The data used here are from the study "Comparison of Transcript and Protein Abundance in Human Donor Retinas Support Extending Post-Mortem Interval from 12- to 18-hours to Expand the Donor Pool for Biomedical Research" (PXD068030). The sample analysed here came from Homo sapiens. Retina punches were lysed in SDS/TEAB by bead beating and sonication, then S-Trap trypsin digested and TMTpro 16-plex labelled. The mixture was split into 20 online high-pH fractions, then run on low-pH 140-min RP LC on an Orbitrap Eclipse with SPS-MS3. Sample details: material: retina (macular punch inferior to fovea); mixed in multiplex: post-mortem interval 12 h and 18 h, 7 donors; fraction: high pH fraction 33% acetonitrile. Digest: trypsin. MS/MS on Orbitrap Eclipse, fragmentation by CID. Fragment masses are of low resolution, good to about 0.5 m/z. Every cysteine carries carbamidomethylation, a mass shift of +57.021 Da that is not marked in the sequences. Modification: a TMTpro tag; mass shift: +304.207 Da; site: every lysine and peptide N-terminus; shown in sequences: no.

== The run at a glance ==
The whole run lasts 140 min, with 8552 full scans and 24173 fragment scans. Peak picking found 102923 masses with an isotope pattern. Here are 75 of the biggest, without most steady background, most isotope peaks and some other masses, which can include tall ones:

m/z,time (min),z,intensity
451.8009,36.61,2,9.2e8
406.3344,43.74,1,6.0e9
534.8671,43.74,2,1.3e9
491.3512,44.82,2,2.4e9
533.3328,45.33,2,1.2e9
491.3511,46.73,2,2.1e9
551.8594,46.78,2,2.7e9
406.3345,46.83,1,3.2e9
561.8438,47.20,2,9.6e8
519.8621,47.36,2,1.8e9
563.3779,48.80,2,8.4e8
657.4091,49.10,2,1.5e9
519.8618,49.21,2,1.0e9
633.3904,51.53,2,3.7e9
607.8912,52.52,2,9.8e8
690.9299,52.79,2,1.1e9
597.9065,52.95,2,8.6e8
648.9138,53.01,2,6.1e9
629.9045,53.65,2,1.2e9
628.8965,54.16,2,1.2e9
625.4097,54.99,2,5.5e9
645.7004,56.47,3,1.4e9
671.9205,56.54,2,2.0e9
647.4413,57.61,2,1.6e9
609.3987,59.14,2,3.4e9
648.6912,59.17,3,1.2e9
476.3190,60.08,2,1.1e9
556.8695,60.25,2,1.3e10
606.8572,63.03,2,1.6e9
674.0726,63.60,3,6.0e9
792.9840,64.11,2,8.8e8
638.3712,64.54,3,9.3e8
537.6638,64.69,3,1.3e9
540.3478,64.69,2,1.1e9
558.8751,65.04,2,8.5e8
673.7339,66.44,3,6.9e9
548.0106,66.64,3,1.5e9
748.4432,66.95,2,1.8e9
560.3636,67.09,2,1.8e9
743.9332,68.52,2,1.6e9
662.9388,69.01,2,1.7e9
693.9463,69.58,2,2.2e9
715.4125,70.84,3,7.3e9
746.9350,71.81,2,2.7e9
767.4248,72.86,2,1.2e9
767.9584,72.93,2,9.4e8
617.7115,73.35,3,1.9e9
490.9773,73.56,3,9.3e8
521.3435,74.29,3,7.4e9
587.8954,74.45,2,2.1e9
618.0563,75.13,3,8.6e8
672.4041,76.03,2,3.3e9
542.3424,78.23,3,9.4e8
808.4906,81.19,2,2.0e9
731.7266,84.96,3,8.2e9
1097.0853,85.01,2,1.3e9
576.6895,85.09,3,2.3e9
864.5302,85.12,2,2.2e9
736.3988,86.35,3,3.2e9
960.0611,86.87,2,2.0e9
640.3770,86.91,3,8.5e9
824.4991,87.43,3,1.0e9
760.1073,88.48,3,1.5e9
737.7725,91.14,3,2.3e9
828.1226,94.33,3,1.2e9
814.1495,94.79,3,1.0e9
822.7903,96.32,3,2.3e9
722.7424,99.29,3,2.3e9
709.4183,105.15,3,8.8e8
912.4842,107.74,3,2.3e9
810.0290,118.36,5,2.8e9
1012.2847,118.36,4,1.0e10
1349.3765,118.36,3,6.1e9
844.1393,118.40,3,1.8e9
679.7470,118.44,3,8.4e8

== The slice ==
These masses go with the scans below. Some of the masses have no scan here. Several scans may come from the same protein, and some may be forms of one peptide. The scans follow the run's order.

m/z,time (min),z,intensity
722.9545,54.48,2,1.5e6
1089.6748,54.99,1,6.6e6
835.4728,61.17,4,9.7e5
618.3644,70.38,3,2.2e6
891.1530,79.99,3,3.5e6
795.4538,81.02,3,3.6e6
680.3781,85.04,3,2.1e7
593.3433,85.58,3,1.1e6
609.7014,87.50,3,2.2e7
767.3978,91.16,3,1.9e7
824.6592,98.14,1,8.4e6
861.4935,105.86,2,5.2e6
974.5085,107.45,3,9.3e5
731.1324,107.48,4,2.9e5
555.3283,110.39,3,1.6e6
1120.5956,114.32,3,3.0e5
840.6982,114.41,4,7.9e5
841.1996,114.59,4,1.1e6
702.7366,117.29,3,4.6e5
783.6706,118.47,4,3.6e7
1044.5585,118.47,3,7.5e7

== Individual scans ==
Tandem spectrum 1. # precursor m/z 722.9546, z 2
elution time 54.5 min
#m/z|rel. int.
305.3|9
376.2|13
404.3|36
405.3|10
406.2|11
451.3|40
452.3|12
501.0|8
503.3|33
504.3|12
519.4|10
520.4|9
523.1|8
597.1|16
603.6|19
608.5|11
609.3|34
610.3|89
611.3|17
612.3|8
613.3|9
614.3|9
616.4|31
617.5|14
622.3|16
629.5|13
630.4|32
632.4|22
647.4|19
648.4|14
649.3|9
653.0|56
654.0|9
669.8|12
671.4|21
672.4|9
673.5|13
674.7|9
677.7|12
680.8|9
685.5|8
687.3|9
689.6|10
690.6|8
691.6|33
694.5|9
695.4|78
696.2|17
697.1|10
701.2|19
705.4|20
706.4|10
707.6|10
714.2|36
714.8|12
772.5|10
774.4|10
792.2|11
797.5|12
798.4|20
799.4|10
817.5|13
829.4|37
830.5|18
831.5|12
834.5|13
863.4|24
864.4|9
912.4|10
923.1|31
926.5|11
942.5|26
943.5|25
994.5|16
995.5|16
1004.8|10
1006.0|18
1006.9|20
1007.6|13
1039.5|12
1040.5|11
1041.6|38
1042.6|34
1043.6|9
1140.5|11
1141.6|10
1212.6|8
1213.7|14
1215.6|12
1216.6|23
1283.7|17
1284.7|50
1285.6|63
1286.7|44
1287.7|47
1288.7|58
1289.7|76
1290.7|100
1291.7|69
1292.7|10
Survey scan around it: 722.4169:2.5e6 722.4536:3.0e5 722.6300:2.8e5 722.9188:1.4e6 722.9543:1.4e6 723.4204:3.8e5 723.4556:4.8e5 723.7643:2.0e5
Peptide: VVLGTGYK
Match probability: 0.90
Also possible: nothing close
From: Spectrin beta chain, non-erythrocytic 5 (SPTBN5, Q9NRC6)
Peak identities: 451.3 is y1, 1041.6 is y7, 829.4 is y5, 404.3 is b1, 714.2 is parent-H2O^2, 503.3 is b2, 616.4 is b3, 942.5 is y6, 671.4 is y3, 830.5 is y5 M+1, 994.5 is b7, 617.5 is b3 M+1, 376.2 is a1, 673.5 is b4, 504.3 is b2 M+1, 452.3 is y1 M+1, 774.4 is b5, 772.5 is y4, 405.3 is b1 M+1, 672.4 is y3 M+1, 614.3 is y2

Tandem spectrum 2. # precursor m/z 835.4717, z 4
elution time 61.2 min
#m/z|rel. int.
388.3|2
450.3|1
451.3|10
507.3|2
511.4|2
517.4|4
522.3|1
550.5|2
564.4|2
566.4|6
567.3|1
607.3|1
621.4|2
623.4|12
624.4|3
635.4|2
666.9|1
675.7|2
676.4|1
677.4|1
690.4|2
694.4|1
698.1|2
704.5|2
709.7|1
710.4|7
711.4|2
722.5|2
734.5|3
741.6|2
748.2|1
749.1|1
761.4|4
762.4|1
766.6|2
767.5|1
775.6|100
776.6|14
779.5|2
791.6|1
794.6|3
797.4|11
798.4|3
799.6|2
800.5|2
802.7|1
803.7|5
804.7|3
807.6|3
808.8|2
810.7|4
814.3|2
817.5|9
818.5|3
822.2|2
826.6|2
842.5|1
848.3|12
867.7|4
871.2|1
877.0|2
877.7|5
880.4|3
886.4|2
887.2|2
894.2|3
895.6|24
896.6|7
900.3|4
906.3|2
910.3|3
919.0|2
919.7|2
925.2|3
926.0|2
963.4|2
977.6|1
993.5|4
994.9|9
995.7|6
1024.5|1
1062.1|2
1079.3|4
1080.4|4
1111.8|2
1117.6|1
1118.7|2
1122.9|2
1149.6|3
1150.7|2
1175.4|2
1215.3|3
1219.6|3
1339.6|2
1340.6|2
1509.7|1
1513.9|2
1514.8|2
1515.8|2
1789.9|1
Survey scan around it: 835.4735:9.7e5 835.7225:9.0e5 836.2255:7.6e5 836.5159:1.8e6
Peptide: QGSLINSLKPSGPTPASGQLSSGDK
Match probability: 0.99
Also possible: nothing close
From: Nuclear pore complex protein Nup214 (NUP214, P35658)
Peak identities: 775.6 is b9^2, 895.6 is y16^2, 623.4 is y3, 797.4 is y5, 451.3 is y1, 994.9 is b14^2, 710.4 is y4, 566.4 is y2, 867.7 is b11^2, 1079.3 is b16^2, 794.6 is y14-H2O^2, 798.4 is y5 M+1, 1215.3 is b19^2, 624.4 is y3 M+1, 1122.9 is b17^2, 711.4 is y4 M+1, 567.3 is y2 M+1

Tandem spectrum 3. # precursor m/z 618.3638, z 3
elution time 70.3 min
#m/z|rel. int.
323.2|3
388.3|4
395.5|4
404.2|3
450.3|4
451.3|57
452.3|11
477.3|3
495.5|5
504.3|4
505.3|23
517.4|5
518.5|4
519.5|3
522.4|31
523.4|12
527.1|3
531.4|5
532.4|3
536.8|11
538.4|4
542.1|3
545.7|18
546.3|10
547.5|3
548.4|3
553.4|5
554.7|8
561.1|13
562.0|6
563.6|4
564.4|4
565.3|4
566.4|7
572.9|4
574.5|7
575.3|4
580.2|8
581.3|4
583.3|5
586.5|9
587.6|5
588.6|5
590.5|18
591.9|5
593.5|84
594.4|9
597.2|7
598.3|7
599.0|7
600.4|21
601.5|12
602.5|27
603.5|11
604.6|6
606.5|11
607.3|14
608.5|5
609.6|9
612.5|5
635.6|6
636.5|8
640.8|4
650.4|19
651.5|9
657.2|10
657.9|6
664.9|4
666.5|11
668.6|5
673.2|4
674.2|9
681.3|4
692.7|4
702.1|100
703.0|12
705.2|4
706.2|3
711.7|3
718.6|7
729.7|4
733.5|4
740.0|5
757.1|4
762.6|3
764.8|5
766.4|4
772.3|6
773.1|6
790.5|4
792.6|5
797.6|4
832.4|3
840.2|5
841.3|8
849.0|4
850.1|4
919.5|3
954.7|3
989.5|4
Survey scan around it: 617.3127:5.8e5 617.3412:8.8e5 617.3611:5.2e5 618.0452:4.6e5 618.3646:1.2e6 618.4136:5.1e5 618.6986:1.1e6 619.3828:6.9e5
Peptide: VQEAWATLQAK
Match probability: 0.90
Also possible: nothing close
From: Spectrin beta chain, non-erythrocytic 5 (SPTBN5, Q9NRC6)
Peak identities: 702.1 is b10^2, 593.5 is b8-H2O^2, 451.3 is y1, 522.4 is y2, 602.5 is b8^2, 505.3 is y2-NH3, 650.4 is y3, 545.7 is b7^2, 523.4 is y2 M+1, 452.3 is y1 M+1, 536.8 is b7-H2O^2, 666.5 is b9^2, 651.5 is y3 M+1, 989.5 is b6, 404.2 is b1

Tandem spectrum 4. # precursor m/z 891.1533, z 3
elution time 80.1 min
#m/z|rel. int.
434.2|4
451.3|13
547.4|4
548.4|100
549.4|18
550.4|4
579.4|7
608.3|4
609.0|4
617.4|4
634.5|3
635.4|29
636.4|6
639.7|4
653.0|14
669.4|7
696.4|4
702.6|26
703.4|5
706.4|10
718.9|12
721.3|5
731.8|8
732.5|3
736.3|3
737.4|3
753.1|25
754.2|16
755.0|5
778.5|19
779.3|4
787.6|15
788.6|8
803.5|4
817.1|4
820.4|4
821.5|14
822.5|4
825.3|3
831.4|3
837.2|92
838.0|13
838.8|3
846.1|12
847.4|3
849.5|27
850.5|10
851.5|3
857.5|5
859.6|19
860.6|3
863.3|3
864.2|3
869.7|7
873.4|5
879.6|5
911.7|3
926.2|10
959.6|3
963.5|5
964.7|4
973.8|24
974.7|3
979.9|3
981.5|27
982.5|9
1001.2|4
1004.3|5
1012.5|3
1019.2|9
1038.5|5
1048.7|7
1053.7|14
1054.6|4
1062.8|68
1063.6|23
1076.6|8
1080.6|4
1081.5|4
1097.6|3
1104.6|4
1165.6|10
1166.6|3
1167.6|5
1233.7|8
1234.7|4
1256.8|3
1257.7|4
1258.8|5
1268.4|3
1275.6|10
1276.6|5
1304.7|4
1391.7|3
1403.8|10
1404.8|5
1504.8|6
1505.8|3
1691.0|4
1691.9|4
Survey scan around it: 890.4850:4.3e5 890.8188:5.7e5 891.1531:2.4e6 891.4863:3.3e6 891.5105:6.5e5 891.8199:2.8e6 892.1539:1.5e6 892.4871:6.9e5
Peptide: VCATLPSTVAVTSVCWSPK
Match probability: 0.99
Also possible: nothing close
From: Nuclear pore complex protein Nup214 (NUP214, P35658)
Peak identities: 548.4 is y2, 837.2 is b14-H2O^2, 1062.8 is b17^2, 635.4 is y3, 849.5 is b5, 981.5 is y5, 702.6 is b11^2, 753.1 is b12^2, 549.4 is y2 M+1, 787.6 is b13-H2O^2, 821.5 is y4, 1053.7 is b17-H2O^2, 653.0 is b10^2, 451.3 is y1, 846.1 is b14^2, 850.5 is b5 M+1, 926.2 is b15^2, 1403.8 is b11, 982.5 is y5 M+1, 1019.2 is y16^2 or b16^2, 1233.7 is b9, 636.4 is y3 M+1, 1504.8 is b12, 963.5 is y5-H2O, 1404.8 is b11 M+1, 1167.6 is y7, 1691.0 is b14, 803.5 is y4-H2O, 1691.9 is b14 M+1, 822.5 is y4 M+1, 1080.6 is y6, 1304.7 is b10, 964.7 is y5-H2O M+1, 1234.7 is b9 M+1, 736.3 is b4, 1505.8 is b12 M+1

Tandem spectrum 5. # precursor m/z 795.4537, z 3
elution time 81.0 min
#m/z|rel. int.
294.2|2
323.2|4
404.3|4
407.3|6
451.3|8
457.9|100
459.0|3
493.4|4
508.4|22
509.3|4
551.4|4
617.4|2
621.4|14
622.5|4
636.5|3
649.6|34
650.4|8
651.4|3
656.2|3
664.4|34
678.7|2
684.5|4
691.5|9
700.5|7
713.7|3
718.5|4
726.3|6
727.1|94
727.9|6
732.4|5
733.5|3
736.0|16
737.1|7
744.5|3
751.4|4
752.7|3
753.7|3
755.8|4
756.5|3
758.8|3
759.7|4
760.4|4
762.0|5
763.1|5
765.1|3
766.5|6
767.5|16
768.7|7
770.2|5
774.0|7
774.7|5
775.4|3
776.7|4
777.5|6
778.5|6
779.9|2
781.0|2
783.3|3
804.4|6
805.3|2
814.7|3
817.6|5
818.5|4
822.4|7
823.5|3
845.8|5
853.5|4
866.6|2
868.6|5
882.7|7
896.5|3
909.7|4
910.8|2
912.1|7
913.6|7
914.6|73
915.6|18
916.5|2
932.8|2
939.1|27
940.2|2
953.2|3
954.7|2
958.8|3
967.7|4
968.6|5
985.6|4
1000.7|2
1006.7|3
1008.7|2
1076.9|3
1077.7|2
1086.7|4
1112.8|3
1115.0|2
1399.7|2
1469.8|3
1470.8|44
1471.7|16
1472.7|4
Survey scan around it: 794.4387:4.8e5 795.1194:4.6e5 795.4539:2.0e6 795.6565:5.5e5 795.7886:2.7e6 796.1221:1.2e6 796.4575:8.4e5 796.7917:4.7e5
Peptide: TSGVPSGFNFTAPPVLGK
Match probability: 0.99
Also possible: nothing close
From: Nuclear pore complex protein Nup214 (NUP214, P35658)
Peak identities: 457.9 is y6^2, 727.1 is b12-H2O^2, 914.6 is y6, 1470.8 is b12, 939.1 is b16^2, 508.4 is y2, 915.6 is y6 M+1, 1471.7 is b12 M+1, 767.5 is y12-H2O^2, 736.0 is b12^2, 621.4 is y3, 691.5 is b11-H2O^2, 451.3 is y1, 968.6 is y7-NH3, 868.6 is y14^2, 817.6 is y5, 622.5 is y3 M+1, 985.6 is y7, 1086.7 is y8, 509.3 is y2 M+1, 617.4 is y9^2, 1399.7 is b11

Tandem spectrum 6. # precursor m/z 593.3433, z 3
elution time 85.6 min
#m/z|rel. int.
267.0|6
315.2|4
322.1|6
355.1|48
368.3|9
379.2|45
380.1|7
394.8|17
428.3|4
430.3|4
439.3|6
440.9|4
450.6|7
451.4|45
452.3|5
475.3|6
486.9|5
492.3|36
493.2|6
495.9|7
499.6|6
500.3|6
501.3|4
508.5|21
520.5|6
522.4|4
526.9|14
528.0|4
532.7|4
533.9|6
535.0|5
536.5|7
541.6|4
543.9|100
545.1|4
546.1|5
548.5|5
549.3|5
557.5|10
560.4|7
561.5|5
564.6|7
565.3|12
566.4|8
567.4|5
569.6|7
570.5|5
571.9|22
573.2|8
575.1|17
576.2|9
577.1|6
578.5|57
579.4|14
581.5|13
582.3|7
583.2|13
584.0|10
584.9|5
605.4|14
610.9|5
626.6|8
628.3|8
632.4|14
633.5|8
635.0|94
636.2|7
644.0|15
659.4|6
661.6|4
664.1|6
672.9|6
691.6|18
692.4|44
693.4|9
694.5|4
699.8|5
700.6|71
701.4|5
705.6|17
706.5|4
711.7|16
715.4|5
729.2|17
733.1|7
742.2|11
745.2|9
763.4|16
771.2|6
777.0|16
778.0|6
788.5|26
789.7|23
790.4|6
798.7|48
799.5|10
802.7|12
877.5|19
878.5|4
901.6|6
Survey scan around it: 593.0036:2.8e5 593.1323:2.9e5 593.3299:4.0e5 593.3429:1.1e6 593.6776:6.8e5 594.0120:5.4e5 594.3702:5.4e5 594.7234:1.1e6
Peptide: AVLAELNASLLGM[Oxidation]R
Match probability: 0.99
Also possible: nothing close
From: Ribosome quality control complex subunit NEMF (NEMF, O60524)
Peak identities: 543.9 is b8^2, 635.0 is b10-H2O^2, 700.6 is b11^2, 578.5 is b9-H2O^2, 451.4 is b6^2, 379.2 is y3, 692.4 is y6, 492.3 is y4, 788.5 is b5, 508.5 is b7^2, 877.5 is y8, 691.6 is b11-H2O^2, 729.2 is b12^2, 763.4 is y7, 605.4 is y5, 802.7 is b13^2, 693.4 is y6 M+1, 380.1 is y3 M+1, 901.6 is b6, 659.4 is b4, 493.2 is y4 M+1, 322.1 is y2, 878.5 is y8 M+1

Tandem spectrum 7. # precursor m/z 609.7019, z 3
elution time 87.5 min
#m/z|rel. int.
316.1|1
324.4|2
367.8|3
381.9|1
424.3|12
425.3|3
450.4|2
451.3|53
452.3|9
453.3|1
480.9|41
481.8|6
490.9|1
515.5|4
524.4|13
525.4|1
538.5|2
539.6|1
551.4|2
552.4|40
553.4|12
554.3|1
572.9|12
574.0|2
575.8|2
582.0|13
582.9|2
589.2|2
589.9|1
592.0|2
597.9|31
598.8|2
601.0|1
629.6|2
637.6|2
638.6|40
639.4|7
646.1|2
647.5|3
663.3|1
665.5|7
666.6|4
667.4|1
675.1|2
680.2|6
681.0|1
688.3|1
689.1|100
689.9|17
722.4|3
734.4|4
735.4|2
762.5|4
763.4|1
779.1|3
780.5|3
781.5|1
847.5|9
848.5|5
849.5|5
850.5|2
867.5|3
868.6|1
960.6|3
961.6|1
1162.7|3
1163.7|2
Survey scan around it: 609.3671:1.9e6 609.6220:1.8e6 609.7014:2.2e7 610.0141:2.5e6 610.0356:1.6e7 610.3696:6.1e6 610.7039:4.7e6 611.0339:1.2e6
Peptide: MNIALLSDLTK
Match probability: 0.99
Also possible: nothing close
From: Thioredoxin-dependent peroxide reductase, mitochondrial (PRDX3, P30048)
Peak identities: 689.1 is b10^2, 451.3 is y1, 480.9 is b6^2, 638.6 is b9^2, 552.4 is y2, 524.4 is b7^2, 582.0 is b8^2, 424.3 is b5^2, 572.9 is b8-H2O^2, 553.4 is y2 M+1, 847.5 is b5, 452.3 is y1 M+1, 665.5 is y3, 849.5 is y5-H2O, 848.5 is b5 M+1, 734.4 is b4, 515.5 is b7-H2O^2, 762.5 is y4-H2O, 666.6 is y3 M+1, 1162.7 is b8, 960.6 is b6, 780.5 is y4, 647.5 is y3-H2O, 867.5 is y5, 538.5 is y7-H2O^2, 850.5 is y5-H2O M+1, 735.4 is b4 M+1, 1163.7 is b8 M+1, 781.5 is y4 M+1, 961.6 is b6 M+1, 763.4 is y4-H2O M+1, 868.6 is y5 M+1

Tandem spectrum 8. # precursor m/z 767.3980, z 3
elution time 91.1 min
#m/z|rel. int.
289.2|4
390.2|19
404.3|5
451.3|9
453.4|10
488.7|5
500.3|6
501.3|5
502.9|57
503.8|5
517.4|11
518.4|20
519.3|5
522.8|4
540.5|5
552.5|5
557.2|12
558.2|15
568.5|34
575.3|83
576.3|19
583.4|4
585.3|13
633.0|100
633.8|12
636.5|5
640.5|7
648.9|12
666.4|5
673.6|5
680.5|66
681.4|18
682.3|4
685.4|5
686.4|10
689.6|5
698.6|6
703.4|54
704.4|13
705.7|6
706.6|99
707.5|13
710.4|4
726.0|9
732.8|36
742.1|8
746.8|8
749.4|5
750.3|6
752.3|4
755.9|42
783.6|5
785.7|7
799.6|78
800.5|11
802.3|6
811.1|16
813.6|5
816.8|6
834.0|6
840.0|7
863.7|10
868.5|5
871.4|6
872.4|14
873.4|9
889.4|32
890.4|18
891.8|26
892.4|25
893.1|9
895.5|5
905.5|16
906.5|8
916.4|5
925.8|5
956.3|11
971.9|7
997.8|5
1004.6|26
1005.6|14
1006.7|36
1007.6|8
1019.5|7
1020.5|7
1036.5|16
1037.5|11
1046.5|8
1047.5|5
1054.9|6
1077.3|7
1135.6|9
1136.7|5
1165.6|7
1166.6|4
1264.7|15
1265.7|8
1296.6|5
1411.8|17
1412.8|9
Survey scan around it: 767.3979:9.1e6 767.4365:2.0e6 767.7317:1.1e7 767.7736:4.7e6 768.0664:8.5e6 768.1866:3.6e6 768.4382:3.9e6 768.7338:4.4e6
Peptide: VLYPQVMEFWQGQTNR
Match probability: 0.99
Also possible: nothing close
From: Pyridoxine-5'-phosphate oxidase (PNPO, Q9NVS9)
Peak identities: 633.0 is b8^2, 706.6 is b9^2, 575.3 is y5, 799.6 is b10^2, 680.5 is b3, 502.9 is b6^2, 703.4 is y6, 1006.7 is b14^2, 568.5 is b7^2, 889.4 is y7, 1004.6 is b6, 892.4 is y14^2, 518.4 is y4, 390.2 is y3, 576.3 is y5 M+1, 681.4 is b3 M+1, 890.4 is y7 M+1, 1411.8 is b9, 1036.5 is y8, 811.1 is y13^2, 905.5 is b5, 558.2 is y5-NH3, 1264.7 is b8, 1005.6 is b6 M+1, 872.4 is y7-NH3, 704.4 is y6 M+1, 648.9 is y10^2, 557.2 is y5-H2O, 956.3 is b13^2, 1037.5 is y8 M+1, 517.4 is b2, 863.7 is b11^2, 453.4 is b5^2, 686.4 is y6-NH3, 1135.6 is b7, 1412.8 is b9 M+1, 873.4 is y7-NH3 M+1, 906.5 is b5 M+1, 1265.7 is b8 M+1, 1165.6 is y9, 1019.5 is y8-NH3, 500.3 is y4-H2O, 871.4 is y7-H2O, 698.6 is y11^2, 519.3 is y4 M+1, 685.4 is y6-H2O, 404.3 is b1, 1136.7 is b7 M+1, 1296.6 is y10, 289.2 is y2, 583.4 is y9^2, 1166.6 is y9 M+1

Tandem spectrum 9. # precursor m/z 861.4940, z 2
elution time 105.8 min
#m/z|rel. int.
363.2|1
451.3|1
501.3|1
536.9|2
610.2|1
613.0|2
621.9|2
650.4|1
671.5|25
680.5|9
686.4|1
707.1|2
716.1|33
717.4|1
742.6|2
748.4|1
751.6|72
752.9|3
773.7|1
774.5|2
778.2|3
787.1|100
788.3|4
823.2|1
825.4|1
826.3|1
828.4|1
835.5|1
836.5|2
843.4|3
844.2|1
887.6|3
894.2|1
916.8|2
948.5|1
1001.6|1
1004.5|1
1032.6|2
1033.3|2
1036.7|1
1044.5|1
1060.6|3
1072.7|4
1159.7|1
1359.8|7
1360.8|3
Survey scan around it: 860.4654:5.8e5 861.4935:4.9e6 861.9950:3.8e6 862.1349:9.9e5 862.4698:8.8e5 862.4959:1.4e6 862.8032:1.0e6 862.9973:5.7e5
Peptide: VLGSILNASTVAAAM
Match probability: 0.90
Also possible: nothing close
From: RNA-binding protein RO60 (RO60, P10155)
Peak identities: 680.5 is b11^2, 1359.8 is b11, 1072.7 is b8, 887.6 is b6, 1360.8 is b11 M+1, 363.2 is y4, 1159.7 is b9

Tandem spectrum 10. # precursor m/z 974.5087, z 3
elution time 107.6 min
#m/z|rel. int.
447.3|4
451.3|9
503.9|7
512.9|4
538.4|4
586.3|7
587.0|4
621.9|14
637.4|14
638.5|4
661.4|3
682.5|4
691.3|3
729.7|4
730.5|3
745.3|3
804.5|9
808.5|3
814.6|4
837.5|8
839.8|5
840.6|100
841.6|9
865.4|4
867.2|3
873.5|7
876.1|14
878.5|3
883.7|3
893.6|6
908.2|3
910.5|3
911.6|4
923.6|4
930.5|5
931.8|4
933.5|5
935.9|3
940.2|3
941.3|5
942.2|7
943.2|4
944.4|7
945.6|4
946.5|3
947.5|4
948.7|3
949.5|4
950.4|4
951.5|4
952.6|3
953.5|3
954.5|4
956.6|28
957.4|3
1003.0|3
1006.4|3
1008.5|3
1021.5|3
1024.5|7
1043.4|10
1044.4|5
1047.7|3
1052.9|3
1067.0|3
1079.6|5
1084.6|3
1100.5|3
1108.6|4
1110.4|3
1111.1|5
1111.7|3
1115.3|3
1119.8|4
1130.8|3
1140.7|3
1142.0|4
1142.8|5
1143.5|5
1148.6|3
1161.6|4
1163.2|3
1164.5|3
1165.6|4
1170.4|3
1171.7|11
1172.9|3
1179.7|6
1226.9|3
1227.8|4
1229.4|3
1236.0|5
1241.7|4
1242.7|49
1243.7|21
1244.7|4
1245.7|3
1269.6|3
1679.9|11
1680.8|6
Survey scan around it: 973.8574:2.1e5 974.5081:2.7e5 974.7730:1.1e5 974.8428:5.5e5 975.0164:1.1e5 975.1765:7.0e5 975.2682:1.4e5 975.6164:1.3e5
Peptide: FMVQTIFAPPN[Deamidated]TSDMEAVWK
Match probability: 0.90
Also possible: nothing close
From: Vesicle-associated membrane protein-associated protein A (VAPA, Q9P0L0)
Peak identities: 840.6 is y12^2, 1242.7 is b8, 1243.7 is b8 M+1, 637.4 is y2, 621.9 is b8^2, 876.1 is y13^2, 1171.7 is b7, 1679.9 is y12, 451.3 is y1, 1024.5 is b6, 1680.8 is y12 M+1, 949.5 is y14^2, 1165.6 is y7-NH3, 911.6 is b5, 638.5 is y2 M+1, 682.5 is b3, 1172.9 is b7 M+1, 1269.6 is y8

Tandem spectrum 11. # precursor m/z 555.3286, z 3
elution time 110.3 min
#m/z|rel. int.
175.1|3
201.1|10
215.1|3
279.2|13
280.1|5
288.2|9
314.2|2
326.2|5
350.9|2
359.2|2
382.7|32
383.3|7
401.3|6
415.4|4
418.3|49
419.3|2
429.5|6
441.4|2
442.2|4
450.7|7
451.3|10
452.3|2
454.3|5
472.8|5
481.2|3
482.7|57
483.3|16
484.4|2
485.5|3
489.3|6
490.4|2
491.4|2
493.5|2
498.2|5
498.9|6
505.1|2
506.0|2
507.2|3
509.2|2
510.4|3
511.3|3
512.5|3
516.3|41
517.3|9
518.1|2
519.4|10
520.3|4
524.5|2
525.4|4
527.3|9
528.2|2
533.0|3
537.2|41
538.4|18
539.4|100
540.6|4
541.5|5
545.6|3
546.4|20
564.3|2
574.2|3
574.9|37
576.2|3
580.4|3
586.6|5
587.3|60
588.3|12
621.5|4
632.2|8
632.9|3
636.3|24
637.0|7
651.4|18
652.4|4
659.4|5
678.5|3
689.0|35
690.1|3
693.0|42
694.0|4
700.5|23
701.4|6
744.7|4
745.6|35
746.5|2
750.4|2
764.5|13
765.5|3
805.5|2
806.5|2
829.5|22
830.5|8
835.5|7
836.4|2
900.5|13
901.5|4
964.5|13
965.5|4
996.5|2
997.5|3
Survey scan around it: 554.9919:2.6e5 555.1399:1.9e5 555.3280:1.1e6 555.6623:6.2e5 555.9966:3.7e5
Peptide: FQALAEIADILR
Match probability: 0.99
Also possible: nothing close
From: Spectrin beta chain, non-erythrocytic 5 (SPTBN5, Q9NRC6)
Peak identities: 539.4 is b7^2, 587.3 is y5, 482.7 is b6^2, 418.3 is b5^2, 516.3 is y4, 574.9 is b8^2, 745.6 is b11^2, 689.0 is b10^2, 700.5 is y6, 829.5 is y7, 651.4 is b3, 900.5 is y8, 964.5 is b6, 764.5 is b4, 588.3 is y5 M+1, 201.1 is y3^2, 288.2 is y2, 517.3 is y4 M+1, 632.2 is b9^2, 830.5 is y7 M+1, 835.5 is b5, 701.4 is y6 M+1, 401.3 is y3, 415.4 is y7^2, 652.4 is b3 M+1, 965.5 is b6 M+1, 901.5 is y8 M+1, 175.1 is y1, 580.4 is b2, 765.5 is b4 M+1, 836.4 is b5 M+1

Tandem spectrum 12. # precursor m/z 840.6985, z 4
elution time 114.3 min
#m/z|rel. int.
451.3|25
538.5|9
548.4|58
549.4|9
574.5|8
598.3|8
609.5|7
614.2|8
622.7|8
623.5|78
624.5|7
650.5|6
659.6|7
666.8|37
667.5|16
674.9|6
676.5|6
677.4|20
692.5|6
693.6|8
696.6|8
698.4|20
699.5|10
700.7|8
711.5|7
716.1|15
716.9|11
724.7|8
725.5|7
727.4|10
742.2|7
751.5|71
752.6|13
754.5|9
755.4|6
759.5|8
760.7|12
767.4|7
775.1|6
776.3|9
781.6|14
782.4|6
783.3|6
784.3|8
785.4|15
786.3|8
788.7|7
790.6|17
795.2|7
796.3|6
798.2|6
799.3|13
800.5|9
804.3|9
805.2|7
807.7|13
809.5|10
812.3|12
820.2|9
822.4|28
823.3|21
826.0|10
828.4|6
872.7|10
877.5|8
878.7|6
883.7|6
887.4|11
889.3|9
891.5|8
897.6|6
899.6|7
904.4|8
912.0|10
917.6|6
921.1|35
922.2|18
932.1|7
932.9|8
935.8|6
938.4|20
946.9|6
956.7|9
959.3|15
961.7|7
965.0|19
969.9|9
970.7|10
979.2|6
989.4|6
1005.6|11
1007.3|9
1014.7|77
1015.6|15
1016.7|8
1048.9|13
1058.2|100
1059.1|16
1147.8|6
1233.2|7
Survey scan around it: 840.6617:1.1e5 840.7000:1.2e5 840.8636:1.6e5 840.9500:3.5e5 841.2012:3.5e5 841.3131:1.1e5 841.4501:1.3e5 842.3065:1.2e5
Peptide: MVQTIQAAAETAYDMVSPGTLSIEPK
Match probability: 0.99
Also possible: nothing close
From: Autophagy-related protein 2 homolog B (ATG2B, Q96BY7)
Peak identities: 1058.2 is b17^2, 623.5 is y9^2, 1014.7 is b16^2, 548.4 is y2, 666.8 is y10^2, 921.1 is y14^2, 451.3 is y1, 677.4 is y3, 965.0 is b15^2, 790.6 is y4, 1005.6 is b6, 549.4 is y2 M+1, 1007.3 is y16^2, 956.7 is y15^2, 1147.8 is b8

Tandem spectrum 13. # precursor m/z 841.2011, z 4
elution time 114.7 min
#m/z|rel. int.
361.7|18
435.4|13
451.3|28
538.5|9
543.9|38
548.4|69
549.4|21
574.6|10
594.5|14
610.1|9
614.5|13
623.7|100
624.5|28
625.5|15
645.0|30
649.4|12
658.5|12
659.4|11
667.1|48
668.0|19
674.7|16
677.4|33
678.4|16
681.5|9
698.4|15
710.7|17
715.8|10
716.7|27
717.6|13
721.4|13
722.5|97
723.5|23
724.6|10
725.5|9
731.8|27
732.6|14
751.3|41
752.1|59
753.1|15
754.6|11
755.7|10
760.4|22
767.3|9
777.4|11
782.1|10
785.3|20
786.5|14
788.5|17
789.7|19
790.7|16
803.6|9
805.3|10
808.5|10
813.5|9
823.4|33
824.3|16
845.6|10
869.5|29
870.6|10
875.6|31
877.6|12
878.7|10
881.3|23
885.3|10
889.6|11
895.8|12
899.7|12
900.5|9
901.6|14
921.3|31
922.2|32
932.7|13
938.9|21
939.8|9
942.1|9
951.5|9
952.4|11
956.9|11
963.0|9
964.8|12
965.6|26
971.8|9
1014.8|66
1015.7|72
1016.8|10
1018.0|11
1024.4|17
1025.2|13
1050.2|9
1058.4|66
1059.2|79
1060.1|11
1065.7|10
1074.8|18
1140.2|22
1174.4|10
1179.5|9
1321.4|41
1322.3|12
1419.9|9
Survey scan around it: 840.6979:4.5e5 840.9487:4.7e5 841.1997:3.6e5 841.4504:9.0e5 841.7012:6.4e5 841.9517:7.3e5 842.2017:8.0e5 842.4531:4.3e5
Peptide: MVQTIQAAAETAYDMVSPGTLSIEPK picked at isotope +2
Match probability: 0.90
Also possible: nothing close
From: Autophagy-related protein 2 homolog B (ATG2B, Q96BY7)
Peak identities: 623.7 is y9^2, 548.4 is y2, 1014.8 is b16^2, 1058.4 is b17^2, 667.1 is y10^2, 677.4 is y3, 921.3 is y14^2, 451.3 is y1, 549.4 is y2 M+1, 678.4 is y3 M+1, 877.6 is y5 or b5, 899.7 is b14^2

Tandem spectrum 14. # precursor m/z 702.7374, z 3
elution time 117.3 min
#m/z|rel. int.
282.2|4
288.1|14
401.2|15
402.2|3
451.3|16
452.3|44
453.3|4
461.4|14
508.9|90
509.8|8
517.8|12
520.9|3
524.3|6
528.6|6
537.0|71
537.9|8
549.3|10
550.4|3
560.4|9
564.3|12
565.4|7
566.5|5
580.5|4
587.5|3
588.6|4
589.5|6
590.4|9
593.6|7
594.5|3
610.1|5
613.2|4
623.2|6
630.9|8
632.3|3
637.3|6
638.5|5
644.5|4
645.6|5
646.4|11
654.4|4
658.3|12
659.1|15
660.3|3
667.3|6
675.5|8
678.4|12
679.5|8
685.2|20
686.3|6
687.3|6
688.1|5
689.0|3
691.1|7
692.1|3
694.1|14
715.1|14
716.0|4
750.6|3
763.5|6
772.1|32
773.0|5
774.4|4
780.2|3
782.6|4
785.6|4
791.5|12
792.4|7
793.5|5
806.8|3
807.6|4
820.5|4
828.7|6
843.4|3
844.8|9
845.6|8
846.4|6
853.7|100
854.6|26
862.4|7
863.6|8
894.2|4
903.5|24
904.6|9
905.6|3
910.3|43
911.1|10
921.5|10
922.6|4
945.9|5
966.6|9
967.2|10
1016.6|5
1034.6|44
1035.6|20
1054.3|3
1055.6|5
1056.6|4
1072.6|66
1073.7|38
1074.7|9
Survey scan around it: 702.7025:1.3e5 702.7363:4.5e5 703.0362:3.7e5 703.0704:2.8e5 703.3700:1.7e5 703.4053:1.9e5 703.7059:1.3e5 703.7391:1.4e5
Peptide: LCELTIPLAIENFLR
Match probability: 0.99
Also possible: nothing close
From: Glutathione S-transferase C-terminal domain-containing protein (GSTCD, Q8NEC7)
Peak identities: 537.0 is y9^2, 1072.6 is y9, 1034.6 is b6, 910.3 is b13^2, 1073.7 is y9 M+1, 903.5 is b5-H2O, 1035.6 is b6 M+1, 288.1 is y2, 461.4 is b5^2, 715.1 is b10^2, 658.3 is b9^2, 791.5 is y6, 678.4 is y5, 517.8 is b6^2, 549.3 is y4, 921.5 is b5, 904.6 is b5-H2O M+1, 560.4 is b2-H2O, 966.6 is b14^2, 862.4 is y7, 1016.6 is b6-H2O, 922.6 is b5 M+1, 820.5 is b4, 774.4 is y6-NH3

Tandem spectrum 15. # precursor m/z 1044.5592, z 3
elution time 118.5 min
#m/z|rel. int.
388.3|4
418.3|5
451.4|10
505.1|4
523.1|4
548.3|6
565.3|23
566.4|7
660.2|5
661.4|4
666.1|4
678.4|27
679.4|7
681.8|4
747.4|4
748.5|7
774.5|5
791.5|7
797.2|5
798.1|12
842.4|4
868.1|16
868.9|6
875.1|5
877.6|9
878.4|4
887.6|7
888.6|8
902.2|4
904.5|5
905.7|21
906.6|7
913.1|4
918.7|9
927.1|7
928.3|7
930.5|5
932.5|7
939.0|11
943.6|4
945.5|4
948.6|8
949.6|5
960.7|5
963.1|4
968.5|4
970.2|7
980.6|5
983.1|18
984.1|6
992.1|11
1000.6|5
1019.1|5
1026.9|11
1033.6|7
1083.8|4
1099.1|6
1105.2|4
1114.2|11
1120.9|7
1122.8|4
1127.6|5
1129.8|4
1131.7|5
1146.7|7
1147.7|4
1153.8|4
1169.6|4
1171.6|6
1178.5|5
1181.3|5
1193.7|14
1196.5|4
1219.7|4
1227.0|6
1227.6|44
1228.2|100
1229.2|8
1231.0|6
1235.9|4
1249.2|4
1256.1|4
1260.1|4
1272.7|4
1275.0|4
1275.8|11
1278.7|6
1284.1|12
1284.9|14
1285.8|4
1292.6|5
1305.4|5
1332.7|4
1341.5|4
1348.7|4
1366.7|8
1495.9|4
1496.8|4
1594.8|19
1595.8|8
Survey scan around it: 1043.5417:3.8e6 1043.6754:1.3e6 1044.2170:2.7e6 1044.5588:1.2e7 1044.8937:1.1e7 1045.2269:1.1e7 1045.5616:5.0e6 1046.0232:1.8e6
Peptide: LFAQLAGDDMEVSATELMNILNK
Match probability: 0.99
Also possible: nothing close
From: Calpain small subunit 1 (CAPNS1, P04632)
Peak identities: 1227.6 is b20^2, 678.4 is y3, 565.3 is y2 or b2, 905.7 is y5, 1594.8 is b12, 983.1 is b16-H2O^2, 868.1 is b14-H2O^2, 798.1 is b12^2, 1284.1 is y21^2 or b21^2, 992.1 is b16^2, 1114.2 is b18^2, 451.4 is y1, 877.6 is b5, 918.7 is b15-H2O^2, 948.6 is b6, 888.6 is y5-NH3, 1366.7 is b10, 1595.8 is b12 M+1, 887.6 is y5-H2O, 906.6 is y5 M+1, 679.4 is y3 M+1, 791.5 is y4, 1278.7 is y8, 1131.7 is y7-H2O, 949.6 is b6 M+1, 774.5 is y4-NH3, 930.5 is b6-H2O, 418.3 is b1, 1495.9 is b11, 1496.8 is b11 M+1

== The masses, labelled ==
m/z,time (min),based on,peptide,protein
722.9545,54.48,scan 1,VVLGTGYK,SPTBN5
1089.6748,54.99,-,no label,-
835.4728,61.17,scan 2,QGSLINSLKPSGPTPASGQLSSGDK,NUP214
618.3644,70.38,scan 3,VQEAWATLQAK,SPTBN5
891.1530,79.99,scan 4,VCATLPSTVAVTSVCWSPK,NUP214
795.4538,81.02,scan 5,TSGVPSGFNFTAPPVLGK,NUP214
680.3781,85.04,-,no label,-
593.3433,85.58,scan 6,AVLAELNASLLGM[Oxidation]R,NEMF
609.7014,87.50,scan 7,MNIALLSDLTK,PRDX3
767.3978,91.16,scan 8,VLYPQVMEFWQGQTNR,PNPO
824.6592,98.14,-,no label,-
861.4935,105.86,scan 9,VLGSILNASTVAAAM,RO60
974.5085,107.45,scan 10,FMVQTIFAPPN[Deamidated]TSDMEAVWK,VAPA
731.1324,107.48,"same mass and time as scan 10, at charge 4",FMVQTIFAPPN[Deamidated]TSDMEAVWK,VAPA
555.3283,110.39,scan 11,FQALAEIADILR,SPTBN5
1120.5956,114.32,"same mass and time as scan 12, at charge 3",MVQTIQAAAETAYDMVSPGTLSIEPK,ATG2B
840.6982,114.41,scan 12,MVQTIQAAAETAYDMVSPGTLSIEPK,ATG2B
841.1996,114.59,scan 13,MVQTIQAAAETAYDMVSPGTLSIEPK picked at isotope +2,ATG2B
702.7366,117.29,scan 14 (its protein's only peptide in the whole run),LCELTIPLAIENFLR,GSTCD (rests on one peptide)
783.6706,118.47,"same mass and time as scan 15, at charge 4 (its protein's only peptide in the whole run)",LFAQLAGDDMEVSATELMNILNK,CAPNS1 (rests on one peptide)
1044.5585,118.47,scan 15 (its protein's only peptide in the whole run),LFAQLAGDDMEVSATELMNILNK,CAPNS1 (rests on one peptide)

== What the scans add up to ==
- Scans 1, 3 and 11: 3 peptides of Spectrin beta chain, non-erythrocytic 5 (SPTBN5, Q9NRC6). These scans cover residues 483-494, 2951-2958 and 3292-3302 of its 3674 residues.
- Scans 2, 4 and 5: 3 peptides of Nuclear pore complex protein Nup214 (NUP214, P35658). These scans cover residues 185-203, 1165-1189 and 1365-1382 of its 2090 residues.